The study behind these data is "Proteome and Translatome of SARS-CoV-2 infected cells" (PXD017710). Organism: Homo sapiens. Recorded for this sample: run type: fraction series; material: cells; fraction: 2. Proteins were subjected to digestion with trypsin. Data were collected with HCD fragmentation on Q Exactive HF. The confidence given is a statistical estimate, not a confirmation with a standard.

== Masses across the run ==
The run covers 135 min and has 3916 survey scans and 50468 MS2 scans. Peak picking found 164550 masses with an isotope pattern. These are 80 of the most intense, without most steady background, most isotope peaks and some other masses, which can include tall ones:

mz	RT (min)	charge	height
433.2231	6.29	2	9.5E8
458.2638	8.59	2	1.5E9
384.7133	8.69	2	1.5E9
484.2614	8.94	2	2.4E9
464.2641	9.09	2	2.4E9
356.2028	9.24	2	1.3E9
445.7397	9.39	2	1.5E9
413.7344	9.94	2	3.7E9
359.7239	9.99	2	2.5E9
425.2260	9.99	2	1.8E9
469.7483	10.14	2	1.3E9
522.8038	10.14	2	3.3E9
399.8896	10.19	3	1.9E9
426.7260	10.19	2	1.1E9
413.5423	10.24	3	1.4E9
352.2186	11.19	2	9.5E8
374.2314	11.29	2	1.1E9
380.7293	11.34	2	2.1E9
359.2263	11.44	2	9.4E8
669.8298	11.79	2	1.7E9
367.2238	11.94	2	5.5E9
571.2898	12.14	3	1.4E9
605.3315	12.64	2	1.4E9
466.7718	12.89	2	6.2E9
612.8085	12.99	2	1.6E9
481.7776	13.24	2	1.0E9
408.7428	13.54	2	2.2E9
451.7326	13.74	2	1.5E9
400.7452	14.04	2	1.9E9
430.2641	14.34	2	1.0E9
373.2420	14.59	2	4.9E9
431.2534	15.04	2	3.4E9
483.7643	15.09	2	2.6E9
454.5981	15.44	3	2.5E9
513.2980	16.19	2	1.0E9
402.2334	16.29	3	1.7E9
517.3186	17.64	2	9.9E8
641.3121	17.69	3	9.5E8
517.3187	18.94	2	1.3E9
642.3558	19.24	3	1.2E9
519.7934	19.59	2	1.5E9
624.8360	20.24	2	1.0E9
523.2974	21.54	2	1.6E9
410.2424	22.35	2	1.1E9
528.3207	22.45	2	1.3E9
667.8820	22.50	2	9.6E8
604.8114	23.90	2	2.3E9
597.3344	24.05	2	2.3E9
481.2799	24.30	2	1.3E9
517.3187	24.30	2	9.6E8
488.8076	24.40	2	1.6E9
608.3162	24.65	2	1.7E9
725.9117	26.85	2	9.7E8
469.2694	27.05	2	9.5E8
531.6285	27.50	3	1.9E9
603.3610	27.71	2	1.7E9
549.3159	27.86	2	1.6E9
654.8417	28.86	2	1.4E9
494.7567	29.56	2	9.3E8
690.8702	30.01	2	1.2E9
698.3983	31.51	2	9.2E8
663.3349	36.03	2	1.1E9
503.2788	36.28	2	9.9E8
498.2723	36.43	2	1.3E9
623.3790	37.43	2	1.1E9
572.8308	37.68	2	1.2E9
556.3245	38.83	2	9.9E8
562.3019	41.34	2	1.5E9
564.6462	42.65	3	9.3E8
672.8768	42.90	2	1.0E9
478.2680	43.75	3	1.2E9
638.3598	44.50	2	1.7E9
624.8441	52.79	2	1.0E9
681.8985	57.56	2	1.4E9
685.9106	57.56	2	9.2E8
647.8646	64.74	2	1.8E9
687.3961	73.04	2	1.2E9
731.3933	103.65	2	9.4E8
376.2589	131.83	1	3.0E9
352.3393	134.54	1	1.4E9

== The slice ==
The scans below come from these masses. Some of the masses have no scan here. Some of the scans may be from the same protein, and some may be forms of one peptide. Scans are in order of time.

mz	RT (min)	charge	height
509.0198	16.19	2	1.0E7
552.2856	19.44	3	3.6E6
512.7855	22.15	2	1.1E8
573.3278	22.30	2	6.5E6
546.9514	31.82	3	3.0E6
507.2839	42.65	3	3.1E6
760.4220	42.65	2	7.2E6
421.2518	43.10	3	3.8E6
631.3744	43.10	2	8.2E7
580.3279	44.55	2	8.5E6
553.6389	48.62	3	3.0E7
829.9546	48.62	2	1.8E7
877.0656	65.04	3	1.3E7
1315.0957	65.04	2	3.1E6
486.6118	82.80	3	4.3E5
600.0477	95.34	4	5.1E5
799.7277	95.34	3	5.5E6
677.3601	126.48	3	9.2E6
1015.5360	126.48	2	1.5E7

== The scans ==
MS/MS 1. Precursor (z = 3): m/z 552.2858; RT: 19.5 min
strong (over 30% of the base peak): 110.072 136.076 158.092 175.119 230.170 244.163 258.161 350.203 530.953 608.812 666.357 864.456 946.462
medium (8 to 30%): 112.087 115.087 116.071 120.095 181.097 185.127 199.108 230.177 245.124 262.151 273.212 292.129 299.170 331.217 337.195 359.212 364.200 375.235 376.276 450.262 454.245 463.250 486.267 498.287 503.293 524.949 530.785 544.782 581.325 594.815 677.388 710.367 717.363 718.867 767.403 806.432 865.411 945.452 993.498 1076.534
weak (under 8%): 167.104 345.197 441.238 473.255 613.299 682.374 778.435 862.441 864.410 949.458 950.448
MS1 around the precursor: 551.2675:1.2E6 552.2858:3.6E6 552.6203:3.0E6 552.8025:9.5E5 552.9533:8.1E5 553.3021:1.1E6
Interpretation: [+229.1629]-ERM[+15.9949]EPTYQLSR
Confidence: confident
Source protein: Syntaxin-binding protein 2 (STXBP2, Q15833)
Peak assignments: 112.09 = immonium R-NH3, 136.08 = immonium Y, 158.09 = y1-NH3, 175.12 = y1, 230.17 = intact tag, 245.12 = y2-NH3, 258.16 = b2 2+, 262.15 = y2, 331.22 = a1, 359.21 = b1, 375.24 = y3, 486.27 = y4-NH3, 498.29 = b2-NH3, 503.29 = y4, 530.95 = precursor-CH4SO 3+, 666.36 = y5, 767.40 = y6, 864.46 = y7, 993.50 = y8, 1076.53 = y9-CH4SO

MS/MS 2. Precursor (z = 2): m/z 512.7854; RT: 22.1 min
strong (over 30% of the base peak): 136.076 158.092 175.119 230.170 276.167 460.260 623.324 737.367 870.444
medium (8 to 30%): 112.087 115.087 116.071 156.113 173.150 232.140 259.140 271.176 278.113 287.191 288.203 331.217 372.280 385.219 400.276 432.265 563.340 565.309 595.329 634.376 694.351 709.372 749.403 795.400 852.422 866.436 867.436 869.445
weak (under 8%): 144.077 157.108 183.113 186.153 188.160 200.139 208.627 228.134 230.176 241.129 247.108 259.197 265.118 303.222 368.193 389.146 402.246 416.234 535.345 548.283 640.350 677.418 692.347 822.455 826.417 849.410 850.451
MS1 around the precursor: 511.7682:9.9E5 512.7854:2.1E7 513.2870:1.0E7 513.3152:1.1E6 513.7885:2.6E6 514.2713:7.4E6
Interpretation: [+229.1629]-GLYADTR
Confidence: confident
Source protein: Nuclear cap-binding protein subunit 3 (NCBP3, Q53F19)
Peak assignments: 112.09 = immonium R-NH3, 136.08 = immonium Y, 157.11 = y1-H2O, 158.09 = y1-NH3, 175.12 = y1, 230.17 = intact tag, 259.14 = y2-NH3, 259.20 = a1, 276.17 = y2, 287.19 = b1, 372.28 = a2, 400.28 = b2, 535.35 = a3, 563.34 = b3, 634.38 = b4, 749.40 = b5, 822.46 = a6, 850.45 = b6

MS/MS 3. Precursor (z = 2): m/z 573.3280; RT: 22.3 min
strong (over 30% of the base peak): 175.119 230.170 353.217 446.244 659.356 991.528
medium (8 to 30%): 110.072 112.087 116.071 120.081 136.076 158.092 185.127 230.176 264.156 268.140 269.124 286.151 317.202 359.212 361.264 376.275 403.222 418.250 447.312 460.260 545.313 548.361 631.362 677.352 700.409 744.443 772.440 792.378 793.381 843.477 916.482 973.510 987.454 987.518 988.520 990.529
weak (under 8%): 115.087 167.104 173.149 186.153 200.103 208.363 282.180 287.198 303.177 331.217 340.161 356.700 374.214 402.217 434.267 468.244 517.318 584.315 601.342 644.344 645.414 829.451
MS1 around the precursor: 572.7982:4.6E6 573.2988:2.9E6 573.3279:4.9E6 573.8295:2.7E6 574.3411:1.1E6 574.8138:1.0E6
Interpretation: [+229.1629]-SEVNLAQR
Confidence: confident
Source protein: Nuclear cap-binding protein subunit 3 (NCBP3, Q53F19)
Peak assignments: 112.09 = immonium R-NH3, 158.09 = y1-NH3, 175.12 = y1, 230.17 = intact tag, 286.15 = y2-NH3, 303.18 = y2, 317.20 = b1, 374.21 = y3, 418.25 = a2, 446.24 = b2, 517.32 = a3, 545.31 = b3, 584.32 = y5-NH3, 601.34 = y5, 631.36 = a4, 659.36 = b4, 700.41 = y6, 744.44 = a5, 772.44 = b5, 829.45 = y7, 843.48 = b6

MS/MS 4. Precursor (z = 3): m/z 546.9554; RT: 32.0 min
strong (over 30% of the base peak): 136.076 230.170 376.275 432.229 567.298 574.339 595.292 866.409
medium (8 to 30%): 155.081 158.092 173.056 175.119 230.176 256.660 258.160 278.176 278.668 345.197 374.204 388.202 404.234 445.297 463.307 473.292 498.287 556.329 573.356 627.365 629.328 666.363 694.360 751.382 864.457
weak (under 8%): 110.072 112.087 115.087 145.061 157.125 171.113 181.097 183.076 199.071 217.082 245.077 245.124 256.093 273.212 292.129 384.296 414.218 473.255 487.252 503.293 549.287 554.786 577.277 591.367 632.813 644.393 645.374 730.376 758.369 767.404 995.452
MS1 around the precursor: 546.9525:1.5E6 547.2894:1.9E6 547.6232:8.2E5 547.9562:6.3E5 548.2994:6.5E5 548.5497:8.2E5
Against scan 1, the neutral mass is about 15.99 Da lighter. Recurring here: that scan's b2 2+, y1, y4, y5, y6 and y7.
Interpretation: [+229.1629]-ERMEPTYQLSR
Confidence: confident
Source protein: Syntaxin-binding protein 2 (STXBP2, Q15833)
Peak assignments: 112.09 = immonium R-NH3, 136.08 = immonium Y, 158.09 = y1-NH3, 175.12 = y1, 230.17 = intact tag, 245.12 = y2-NH3, 258.16 = b2 2+, 388.20 = b4 2+, 487.25 = b6 2+, 498.29 = b2-NH3, 503.29 = y4, 629.33 = b3-NH3, 632.81 = b8 2+, 666.36 = y5, 758.37 = b4-NH3, 767.40 = y6, 864.46 = y7

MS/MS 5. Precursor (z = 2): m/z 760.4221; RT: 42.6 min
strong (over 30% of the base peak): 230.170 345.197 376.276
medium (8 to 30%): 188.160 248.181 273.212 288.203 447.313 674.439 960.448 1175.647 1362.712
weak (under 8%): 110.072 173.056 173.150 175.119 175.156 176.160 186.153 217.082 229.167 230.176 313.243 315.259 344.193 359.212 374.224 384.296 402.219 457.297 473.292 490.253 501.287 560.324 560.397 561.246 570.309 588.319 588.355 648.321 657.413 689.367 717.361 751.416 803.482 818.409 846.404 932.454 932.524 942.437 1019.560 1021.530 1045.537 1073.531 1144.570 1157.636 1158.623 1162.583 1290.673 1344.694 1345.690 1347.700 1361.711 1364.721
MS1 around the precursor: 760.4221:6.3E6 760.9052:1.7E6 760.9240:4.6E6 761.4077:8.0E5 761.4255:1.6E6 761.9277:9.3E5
Interpretation: [+229.1629]-N[+0.9840]GVSEENLAK[+229.1629]
Confidence: confident
Source protein: Syntaxin-binding protein 2 (STXBP2, Q15833)
Peak assignments: 217.08 = int. SE, 230.17 = intact tag, 345.20 = b1, 374.22 = a2, 376.28 = y1, 402.22 = b2, 447.31 = y2, 473.29 = a3, 501.29 = b3, 560.32 = a4, 560.40 = y3, 570.31 = b4-H2O, 588.32 = b4, 657.41 = y4-NH3, 674.44 = y4, 689.37 = a5, 717.36 = b5, 751.42 = precursor-H2O 2+, 803.48 = y5, 818.41 = a6, 846.40 = b6, 932.45 = a7, 932.52 = y6, 942.44 = b7-H2O, 960.45 = b7, 1019.56 = y7, 1045.54 = a8, 1073.53 = b8, 1144.57 = b9, 1157.64 = y9-H2O, 1158.62 = y9-NH3, 1175.65 = y9

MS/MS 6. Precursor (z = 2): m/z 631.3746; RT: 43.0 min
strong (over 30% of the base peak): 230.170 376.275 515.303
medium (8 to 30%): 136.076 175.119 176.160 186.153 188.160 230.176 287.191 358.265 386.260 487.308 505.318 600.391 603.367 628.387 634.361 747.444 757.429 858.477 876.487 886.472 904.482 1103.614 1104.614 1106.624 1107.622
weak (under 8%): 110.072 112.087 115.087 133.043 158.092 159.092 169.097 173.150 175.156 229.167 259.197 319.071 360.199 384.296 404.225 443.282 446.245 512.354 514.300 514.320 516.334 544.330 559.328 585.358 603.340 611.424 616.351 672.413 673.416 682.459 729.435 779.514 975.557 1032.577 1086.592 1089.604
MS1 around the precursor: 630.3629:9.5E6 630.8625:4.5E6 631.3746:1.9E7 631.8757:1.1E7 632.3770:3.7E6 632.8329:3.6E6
Interpretation: [+229.1629]-GVEIEEK[+229.1629]
Confidence: tentative
Next best: [+229.1629]-GVELEEK[+229.1629] (tentative)
Source protein: Phosphopantothenate--cysteine ligase (PPCS, Q9HAB8) (or a close relative)
Peak assignments (first sequence): 230.17 = intact tag, 259.20 = a1, 287.19 = b1, 358.27 = a2, 376.28 = y1, 386.26 = b2, 487.31 = a3, 505.32 = y2, 515.30 = b3, 600.39 = a4, 616.35 = y3-H2O, 628.39 = b4, 634.36 = y3, 729.44 = y4-H2O, 747.44 = y4, 757.43 = b5, 858.48 = y5-H2O, 876.49 = y5, 886.47 = b6, 975.56 = y6

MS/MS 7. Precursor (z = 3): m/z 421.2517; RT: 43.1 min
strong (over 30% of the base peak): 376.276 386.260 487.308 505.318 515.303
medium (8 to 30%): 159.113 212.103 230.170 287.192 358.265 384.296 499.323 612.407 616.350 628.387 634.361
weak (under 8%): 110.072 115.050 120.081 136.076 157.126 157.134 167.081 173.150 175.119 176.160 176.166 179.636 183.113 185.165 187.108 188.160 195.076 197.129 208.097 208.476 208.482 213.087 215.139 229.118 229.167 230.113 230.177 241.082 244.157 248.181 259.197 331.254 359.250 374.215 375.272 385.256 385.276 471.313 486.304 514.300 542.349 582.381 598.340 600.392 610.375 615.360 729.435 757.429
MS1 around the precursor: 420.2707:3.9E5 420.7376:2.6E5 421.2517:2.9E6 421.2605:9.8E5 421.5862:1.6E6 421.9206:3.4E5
Interpretation: [+229.1629]-GVEIEEK[+229.1629]
Confidence: tentative
Next best: [+229.1629]-GVELEEK[+229.1629] (tentative)
Source protein: Phosphopantothenate--cysteine ligase (PPCS, Q9HAB8) (or a close relative)
Peak assignments (first sequence): 229.12 = int. VE, 230.17 = intact tag, 244.16 = y2-H2O 2+, 259.20 = a1, 287.19 = b1, 358.27 = a2, 359.25 = y1-NH3, 376.28 = y1, 386.26 = b2, 487.31 = a3, 505.32 = y2, 515.30 = b3, 600.39 = a4, 610.38 = b4-H2O, 616.35 = y3-H2O, 628.39 = b4, 634.36 = y3, 729.44 = y4-H2O, 757.43 = b5

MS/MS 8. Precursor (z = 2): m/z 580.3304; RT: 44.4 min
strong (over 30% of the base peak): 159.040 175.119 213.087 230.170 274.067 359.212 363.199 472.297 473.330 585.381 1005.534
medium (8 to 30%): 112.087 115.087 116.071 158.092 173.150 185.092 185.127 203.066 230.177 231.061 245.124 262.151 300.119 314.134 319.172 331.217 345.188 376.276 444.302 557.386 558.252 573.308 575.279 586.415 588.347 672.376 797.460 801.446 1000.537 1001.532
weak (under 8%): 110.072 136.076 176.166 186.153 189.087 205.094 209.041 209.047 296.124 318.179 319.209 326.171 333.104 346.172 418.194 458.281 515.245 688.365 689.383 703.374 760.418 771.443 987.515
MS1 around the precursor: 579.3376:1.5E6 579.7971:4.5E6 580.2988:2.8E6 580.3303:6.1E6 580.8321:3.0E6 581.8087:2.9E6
Interpretation: [+229.1629]-ELIPDTSR
Confidence: confident
Source protein: Nuclear cap-binding protein subunit 3 (NCBP3, Q53F19)
Peak assignments: 112.09 = immonium R-NH3, 158.09 = y1-NH3, 175.12 = y1, 185.09 = int. PD-CO, 189.09 = int. TS, 213.09 = int. PD, 230.17 = intact tag, 245.12 = y2-NH3, 262.15 = y2, 296.12 = int. PDT-H2O, 314.13 = int. PDT, 326.17 = int. IPD, 331.22 = a1, 345.19 = y3-H2O, 346.17 = y3-NH3, 359.21 = b1, 363.20 = y3, 444.30 = a2, 472.30 = b2, 557.39 = a3, 558.25 = y5-NH3, 575.28 = y5, 585.38 = b3, 688.37 = y6, 797.46 = b5, 801.45 = y7
Further peaks fit a co-eluting peptide: [+229.1629]-IDDVVNTR (2+, m/z 580.83): 458.28 = b2, 573.31 = b3, 588.35 = y5, 672.38 = b4, 703.37 = y6, 771.44 = b5

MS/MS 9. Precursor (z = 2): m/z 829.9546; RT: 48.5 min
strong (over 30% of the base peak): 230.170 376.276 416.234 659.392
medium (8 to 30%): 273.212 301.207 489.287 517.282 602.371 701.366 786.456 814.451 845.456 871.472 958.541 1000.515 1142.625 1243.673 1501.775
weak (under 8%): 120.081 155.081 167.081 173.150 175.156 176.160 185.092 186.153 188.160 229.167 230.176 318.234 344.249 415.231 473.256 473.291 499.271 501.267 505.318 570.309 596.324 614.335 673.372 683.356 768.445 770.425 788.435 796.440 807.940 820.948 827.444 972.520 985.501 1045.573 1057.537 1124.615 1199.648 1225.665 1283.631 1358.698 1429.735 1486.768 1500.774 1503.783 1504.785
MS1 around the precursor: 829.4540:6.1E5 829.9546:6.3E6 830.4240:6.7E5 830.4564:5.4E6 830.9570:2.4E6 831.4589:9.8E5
Interpretation: [+229.1629]-ADTPSLGEGPEK[+229.1629]
Confidence: confident
Source protein: Syntaxin-binding protein 2 (STXBP2, Q15833)
Peak assignments: 155.08 = int. GP, 167.08 = int. PS-H2O, 185.09 = int. PS, 230.17 = intact tag, 273.21 = a1, 301.21 = b1, 376.28 = y1, 416.23 = b2, 489.29 = a3, 499.27 = b3-H2O, 505.32 = y2, 517.28 = b3, 596.32 = b4-H2O, 602.37 = y3, 614.34 = b4, 659.39 = y4, 673.37 = a5, 683.36 = b5-H2O, 701.37 = b5, 770.43 = y5-H2O, 786.46 = a6, 788.44 = y5, 796.44 = b6-H2O, 814.45 = b6, 820.95 = precursor-H2O 2+, 827.44 = y6-H2O, 845.46 = y6, 871.47 = b7, 958.54 = y7, 972.52 = a8, 1000.52 = b8, 1045.57 = y8, 1057.54 = b9, 1124.62 = y9-H2O, 1142.63 = y9, 1225.67 = y10-H2O, 1243.67 = y10, 1283.63 = b11, 1358.70 = y11

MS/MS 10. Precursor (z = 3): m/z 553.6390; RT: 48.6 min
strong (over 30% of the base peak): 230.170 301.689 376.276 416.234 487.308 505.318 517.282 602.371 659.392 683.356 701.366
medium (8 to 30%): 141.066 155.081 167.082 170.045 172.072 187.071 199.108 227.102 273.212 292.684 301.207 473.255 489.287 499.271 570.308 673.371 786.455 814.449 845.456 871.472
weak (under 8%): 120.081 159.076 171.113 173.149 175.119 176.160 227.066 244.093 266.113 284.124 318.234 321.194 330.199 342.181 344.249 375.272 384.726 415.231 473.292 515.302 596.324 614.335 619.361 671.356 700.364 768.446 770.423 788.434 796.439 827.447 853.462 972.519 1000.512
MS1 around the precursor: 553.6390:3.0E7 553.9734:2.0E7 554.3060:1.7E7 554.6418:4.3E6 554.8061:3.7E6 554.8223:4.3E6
Same neutral mass as scan 9, at another charge and at about the same time. Shared peaks include that scan's b7, b8, y1, y2, y3, y4, y5 and y6.
Interpretation: [+229.1629]-ADTPSLGEGPEK[+229.1629]
Confidence: confident
Source protein: Syntaxin-binding protein 2 (STXBP2, Q15833)
Peak assignments: 155.08 = int. GP, 159.08 = int. GE-CO, 171.11 = int. LG, 187.07 = int. GE, 199.11 = int. TP, 227.10 = int. PE, 230.17 = intact tag, 244.09 = int. GEG, 266.11 = int. EGP-H2O, 273.21 = a1, 284.12 = int. EGP, 292.68 = y3-H2O 2+, 301.21 = b1, 301.69 = y3 2+, 321.19 = y4-H2O 2+, 330.20 = y4 2+, 376.28 = y1, 415.23 = y10 3+, 416.23 = b2, 487.31 = y2-H2O, 489.29 = a3, 499.27 = b3-H2O, 505.32 = y2, 517.28 = b3, 596.32 = b4-H2O, 602.37 = y3, 614.34 = b4, 659.39 = y4, 673.37 = a5, 683.36 = b5-H2O, 701.37 = b5, 770.42 = y5-H2O, 786.46 = a6, 788.43 = y5, 796.44 = b6-H2O, 814.45 = b6, 827.45 = y6-H2O, 845.46 = y6, 853.46 = b7-H2O, 871.47 = b7, 972.52 = a8, 1000.51 = b8

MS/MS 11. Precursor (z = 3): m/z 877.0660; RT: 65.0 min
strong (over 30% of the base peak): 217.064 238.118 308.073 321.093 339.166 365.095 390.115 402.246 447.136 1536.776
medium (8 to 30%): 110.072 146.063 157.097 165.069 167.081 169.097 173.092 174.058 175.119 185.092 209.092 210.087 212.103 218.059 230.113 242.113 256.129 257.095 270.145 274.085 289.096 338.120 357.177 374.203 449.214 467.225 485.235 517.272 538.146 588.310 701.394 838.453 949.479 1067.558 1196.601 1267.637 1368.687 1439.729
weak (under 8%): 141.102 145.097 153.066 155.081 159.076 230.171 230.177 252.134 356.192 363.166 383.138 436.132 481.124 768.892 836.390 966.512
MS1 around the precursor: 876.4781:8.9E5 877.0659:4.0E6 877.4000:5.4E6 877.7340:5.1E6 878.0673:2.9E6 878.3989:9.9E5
Interpretation: [+42.0106]-MM[+15.9949]C[+57.0215]GAPSATQPATAETQHIADQVR
Confidence: fairly confident
Next best: [+42.0106]-M[+15.9949]MC[+57.0215]GAPSATQPATAETQHIADQVR (doubtful)
Source protein: Cystatin-B (CSTB, P04080)
Peak assignments (first sequence): 110.07 = immonium H, 146.06 = a1, 174.06 = b1, 175.12 = y1, 238.12 = int. APS-H2O, 252.13 = int. PAT-H2O, 256.13 = int. APS, 257.10 = b2-CH4SO, 270.15 = int. PAT, 289.10 = int. C[+57.0215]GA, 321.09 = b2, 357.18 = int. PSAT, 365.10 = int. M[+15.9949]C[+57.0215]G, 402.25 = y3, 436.13 = int. M[+15.9949]C[+57.0215]GA, 481.12 = b3, 485.24 = int. PSATQ, 517.27 = y4, 538.15 = b4, 588.31 = y5, 701.39 = y6, 768.89 = y14 2+, 838.45 = y7, 949.48 = y8-NH3, 966.51 = y8, 1067.56 = y9, 1196.60 = y10, 1267.64 = y11, 1368.69 = y12, 1439.73 = y13, 1536.78 = y14

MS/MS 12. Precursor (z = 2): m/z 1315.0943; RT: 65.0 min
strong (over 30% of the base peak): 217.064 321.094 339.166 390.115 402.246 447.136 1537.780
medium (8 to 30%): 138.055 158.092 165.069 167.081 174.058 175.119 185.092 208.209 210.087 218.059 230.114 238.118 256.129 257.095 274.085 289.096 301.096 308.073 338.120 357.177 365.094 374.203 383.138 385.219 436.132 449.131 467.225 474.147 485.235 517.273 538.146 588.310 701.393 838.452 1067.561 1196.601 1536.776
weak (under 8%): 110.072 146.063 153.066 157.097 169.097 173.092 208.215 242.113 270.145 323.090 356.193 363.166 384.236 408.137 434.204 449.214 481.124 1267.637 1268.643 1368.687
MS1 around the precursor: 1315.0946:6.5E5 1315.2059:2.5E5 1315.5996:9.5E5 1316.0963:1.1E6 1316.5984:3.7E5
Same neutral mass as scan 11, in a different charge state and at about the same time. The peaks in common include scan 11's y5, y6, y7, y9, y10, y11, y12 and y14.
Interpretation: [+42.0106]-MM[+15.9949]C[+57.0215]GAPSATQPATAETQHIADQVR
Confidence: fairly confident
Next best: [+42.0106]-M[+15.9949]MC[+57.0215]GAPSATQPATAETQHIADQVR (doubtful)
Source protein: Cystatin-B (CSTB, P04080)
Peak assignments (first sequence): 110.07 = immonium H, 146.06 = a1, 158.09 = y1-NH3, 174.06 = b1, 175.12 = y1, 238.12 = int. APS-H2O, 256.13 = int. APS, 257.10 = b2-CH4SO, 270.15 = int. PAT, 289.10 = int. C[+57.0215]GA, 321.09 = b2, 357.18 = int. PSAT, 365.09 = int. M[+15.9949]C[+57.0215]G, 384.24 = y3-H2O, 385.22 = y3-NH3, 402.25 = y3, 436.13 = int. M[+15.9949]C[+57.0215]GA, 474.15 = b4-CH4SO, 481.12 = b3, 485.24 = int. PSATQ, 517.27 = y4, 538.15 = b4, 588.31 = y5, 701.39 = y6, 838.45 = y7, 1067.56 = y9, 1196.60 = y10, 1267.64 = y11, 1268.64 = y11 M+1, 1368.69 = y12, 1536.78 = y14, 1537.78 = y14 M+1

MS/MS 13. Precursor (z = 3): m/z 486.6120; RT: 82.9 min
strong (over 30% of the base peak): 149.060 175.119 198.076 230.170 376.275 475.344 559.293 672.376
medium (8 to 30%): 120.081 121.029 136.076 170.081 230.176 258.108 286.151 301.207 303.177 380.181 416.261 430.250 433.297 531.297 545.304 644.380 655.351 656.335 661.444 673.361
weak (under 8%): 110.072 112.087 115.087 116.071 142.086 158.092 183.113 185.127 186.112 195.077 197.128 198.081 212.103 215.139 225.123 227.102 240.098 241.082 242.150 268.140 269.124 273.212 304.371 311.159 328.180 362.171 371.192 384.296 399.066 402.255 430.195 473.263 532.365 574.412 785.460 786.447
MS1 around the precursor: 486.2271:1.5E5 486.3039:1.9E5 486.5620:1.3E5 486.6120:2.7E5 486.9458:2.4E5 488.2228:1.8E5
Interpretation: [+229.1629]-AEELIQEIQR
Confidence: confident
Source protein: Rab GTPase-binding effector protein 2 (RABEP2, Q9H5N1)
Peak assignments: 112.09 = immonium R-NH3, 158.09 = y1-NH3, 175.12 = y1, 230.17 = intact tag, 240.10 = int. QE-H2O, 242.15 = int. IQ, 258.11 = int. QE, 273.21 = a1, 286.15 = y2-NH3, 301.21 = b1, 303.18 = y2, 328.18 = y5-H2O 2+, 371.19 = int. IQE, 402.26 = a2, 416.26 = y3, 430.25 = b2, 531.30 = a3, 545.30 = y4, 559.29 = b3, 644.38 = a4, 655.35 = y5-H2O, 656.34 = y5-NH3, 672.38 = b4, 673.36 = y5, 785.46 = b5, 786.45 = y6

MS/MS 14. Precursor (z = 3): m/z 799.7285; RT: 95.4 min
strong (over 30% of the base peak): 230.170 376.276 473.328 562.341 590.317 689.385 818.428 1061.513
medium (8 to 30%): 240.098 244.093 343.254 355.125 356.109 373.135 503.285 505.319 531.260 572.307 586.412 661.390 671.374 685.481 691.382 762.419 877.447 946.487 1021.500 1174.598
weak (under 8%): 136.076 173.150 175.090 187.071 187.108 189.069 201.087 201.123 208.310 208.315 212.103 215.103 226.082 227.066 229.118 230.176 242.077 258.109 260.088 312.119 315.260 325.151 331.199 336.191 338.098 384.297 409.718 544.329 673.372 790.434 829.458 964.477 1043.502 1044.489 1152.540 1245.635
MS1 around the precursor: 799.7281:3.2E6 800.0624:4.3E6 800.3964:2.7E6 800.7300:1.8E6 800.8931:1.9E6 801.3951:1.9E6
Interpretation: [+229.1629]-LC[+57.0215]SVEQDLAMGSDAEGEK[+229.1629]
Confidence: confident
Source protein: Syntaxin-binding protein 2 (STXBP2, Q15833)
Peak assignments: 187.07 = int. DA, 187.11 = int. SV, 189.07 = int. MG, 201.09 = int. AE, 201.12 = int. VE-CO, 229.12 = int. VE, 230.17 = intact tag, 240.10 = int. EQ-H2O, 242.08 = int. GSD-H2O, 244.09 = int. QD, 258.11 = int. EQ, 260.09 = int. GSD, 315.26 = a1, 343.25 = b1, 355.13 = int. EQD-H2O, 373.14 = int. EQD, 376.28 = y1, 503.29 = b2, 505.32 = y2, 544.33 = y3-H2O, 562.34 = y3, 572.31 = b3-H2O, 590.32 = b3, 661.39 = a4, 671.37 = b4-H2O, 673.37 = y4-H2O, 689.39 = b4, 691.38 = y4, 762.42 = y5, 790.43 = a5, 818.43 = b5, 877.45 = y6, 946.49 = b6, 964.48 = y7, 1021.50 = y8, 1043.50 = b7-H2O, 1044.49 = b7-NH3, 1061.51 = b7, 1152.54 = y9, 1174.60 = b8, 1245.64 = b9

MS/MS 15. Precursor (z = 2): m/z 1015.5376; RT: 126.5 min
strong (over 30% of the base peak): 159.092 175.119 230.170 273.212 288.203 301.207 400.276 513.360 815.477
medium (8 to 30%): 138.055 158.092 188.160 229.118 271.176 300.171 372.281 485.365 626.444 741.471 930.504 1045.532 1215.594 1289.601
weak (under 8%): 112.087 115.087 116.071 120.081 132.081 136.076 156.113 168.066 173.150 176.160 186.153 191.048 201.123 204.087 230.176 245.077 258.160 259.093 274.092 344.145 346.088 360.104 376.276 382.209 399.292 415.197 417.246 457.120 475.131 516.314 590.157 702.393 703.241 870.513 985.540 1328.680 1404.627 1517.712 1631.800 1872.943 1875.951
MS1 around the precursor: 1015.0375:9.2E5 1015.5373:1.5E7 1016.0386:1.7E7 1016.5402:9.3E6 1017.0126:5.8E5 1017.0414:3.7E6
Interpretation: [+229.1629]-AVLLDEDDDLWVELR
Confidence: confident
Source protein: Syntaxin-binding protein 2 (STXBP2, Q15833)
Peak assignments: 112.09 = immonium R-NH3, 158.09 = y1-NH3, 159.09 = immonium W, 175.12 = y1, 201.12 = int. LD-CO, 229.12 = int. LD, 230.17 = intact tag, 245.08 = int. DE, 271.18 = y2-NH3, 273.21 = a1, 288.20 = y2, 300.17 = int. LW, 301.21 = b1, 344.15 = int. DDL, 346.09 = int. DDD, 360.10 = int. DED, 372.28 = a2, 400.28 = b2, 415.20 = int. DLW, 417.25 = y3, 475.13 = int. DEDD, 485.37 = a3, 513.36 = b3, 516.31 = y4, 626.44 = b4, 702.39 = y5, 741.47 = b5, 815.48 = y6, 870.51 = b6, 930.50 = y7, 985.54 = b7, 1045.53 = y8, 1215.59 = b9, 1289.60 = y10, 1328.68 = b10, 1404.63 = y11, 1517.71 = y12

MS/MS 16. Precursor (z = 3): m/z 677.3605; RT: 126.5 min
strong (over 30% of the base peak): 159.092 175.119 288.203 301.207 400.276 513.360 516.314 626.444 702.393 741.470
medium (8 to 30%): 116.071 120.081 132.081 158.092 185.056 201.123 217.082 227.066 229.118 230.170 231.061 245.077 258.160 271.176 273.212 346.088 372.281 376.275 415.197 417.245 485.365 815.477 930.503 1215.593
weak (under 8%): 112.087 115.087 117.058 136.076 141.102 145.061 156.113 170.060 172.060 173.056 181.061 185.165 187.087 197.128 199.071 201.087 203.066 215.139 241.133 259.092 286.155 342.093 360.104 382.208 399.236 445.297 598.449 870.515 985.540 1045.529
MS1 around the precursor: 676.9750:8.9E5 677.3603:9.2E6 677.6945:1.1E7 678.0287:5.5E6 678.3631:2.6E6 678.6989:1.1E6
Same neutral mass as scan 15, at another charge and at about the same time. Shared peaks include that scan's y1, y2, y3, y4, y5, y6, y7 and y8.
Interpretation: [+229.1629]-AVLLDEDDDLWVELR
Confidence: confident
Source protein: Syntaxin-binding protein 2 (STXBP2, Q15833)
Peak assignments: 112.09 = immonium R-NH3, 158.09 = y1-NH3, 159.09 = immonium W, 175.12 = y1, 201.12 = int. LD-CO, 203.07 = int. DD-CO, 217.08 = int. DE-CO, 227.07 = int. DE-H2O, 229.12 = int. LD, 230.17 = intact tag, 231.06 = int. DD, 245.08 = int. DE, 258.16 = int. WV-CO, 271.18 = y2-NH3, 273.21 = a1, 286.16 = int. WV, 288.20 = y2, 301.21 = b1, 342.09 = int. DED-H2O, 346.09 = int. DDD, 360.10 = int. DED, 372.28 = a2, 399.24 = y3-H2O, 400.28 = b2, 415.20 = int. DLW, 417.25 = y3, 485.37 = a3, 513.36 = b3, 516.31 = y4, 598.45 = a4, 626.44 = b4, 702.39 = y5, 741.47 = b5, 815.48 = y6, 870.52 = b6, 930.50 = y7, 985.54 = b7, 1045.53 = y8, 1215.59 = b9

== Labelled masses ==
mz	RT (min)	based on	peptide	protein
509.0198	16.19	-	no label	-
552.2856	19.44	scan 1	[+229.1629]-ERM[+15.9949]EPTYQLSR	STXBP2
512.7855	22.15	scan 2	[+229.1629]-GLYADTR	NCBP3
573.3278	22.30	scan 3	[+229.1629]-SEVNLAQR	NCBP3
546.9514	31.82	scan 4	[+229.1629]-ERMEPTYQLSR	STXBP2
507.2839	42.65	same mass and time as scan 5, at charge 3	[+229.1629]-N[+0.9840]GVSEENLAK[+229.1629]	STXBP2
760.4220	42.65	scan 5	[+229.1629]-N[+0.9840]GVSEENLAK[+229.1629]	STXBP2
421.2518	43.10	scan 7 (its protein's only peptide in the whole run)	[+229.1629]-GVEIEEK[+229.1629] (I or L uncertain)	PPCS (or a close relative) (rests on one peptide)
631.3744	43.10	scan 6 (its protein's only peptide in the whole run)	[+229.1629]-GVEIEEK[+229.1629] (I or L uncertain)	PPCS (or a close relative) (rests on one peptide)
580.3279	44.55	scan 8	[+229.1629]-ELIPDTSR	NCBP3
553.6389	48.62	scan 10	[+229.1629]-ADTPSLGEGPEK[+229.1629]	STXBP2
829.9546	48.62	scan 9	[+229.1629]-ADTPSLGEGPEK[+229.1629]	STXBP2
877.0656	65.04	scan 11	[+42.0106]-MM[+15.9949]C[+57.0215]GAPSATQPATAETQHIADQVR (site uncertain)	CSTB
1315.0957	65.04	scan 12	[+42.0106]-MM[+15.9949]C[+57.0215]GAPSATQPATAETQHIADQVR (site uncertain)	CSTB
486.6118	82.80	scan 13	[+229.1629]-AEELIQEIQR	RABEP2
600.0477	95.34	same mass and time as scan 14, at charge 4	[+229.1629]-LC[+57.0215]SVEQDLAMGSDAEGEK[+229.1629]	STXBP2
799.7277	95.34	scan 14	[+229.1629]-LC[+57.0215]SVEQDLAMGSDAEGEK[+229.1629]	STXBP2
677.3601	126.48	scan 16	[+229.1629]-AVLLDEDDDLWVELR	STXBP2
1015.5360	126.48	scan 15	[+229.1629]-AVLLDEDDDLWVELR	STXBP2

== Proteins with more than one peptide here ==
- Scans 1, 4, 5, 9, 10, 14, 15 and 16: 5 peptides of Syntaxin-binding protein 2 (STXBP2, Q15833). These scans cover residues 214-225, 278-292, 364-381, 415-424 and 464-474 of its 593 residues.
- Scans 2, 3 and 8: 3 peptides of Nuclear cap-binding protein subunit 3 (NCBP3, Q53F19). These scans cover residues 58-65, 100-107 and 532-538 of its 620 residues.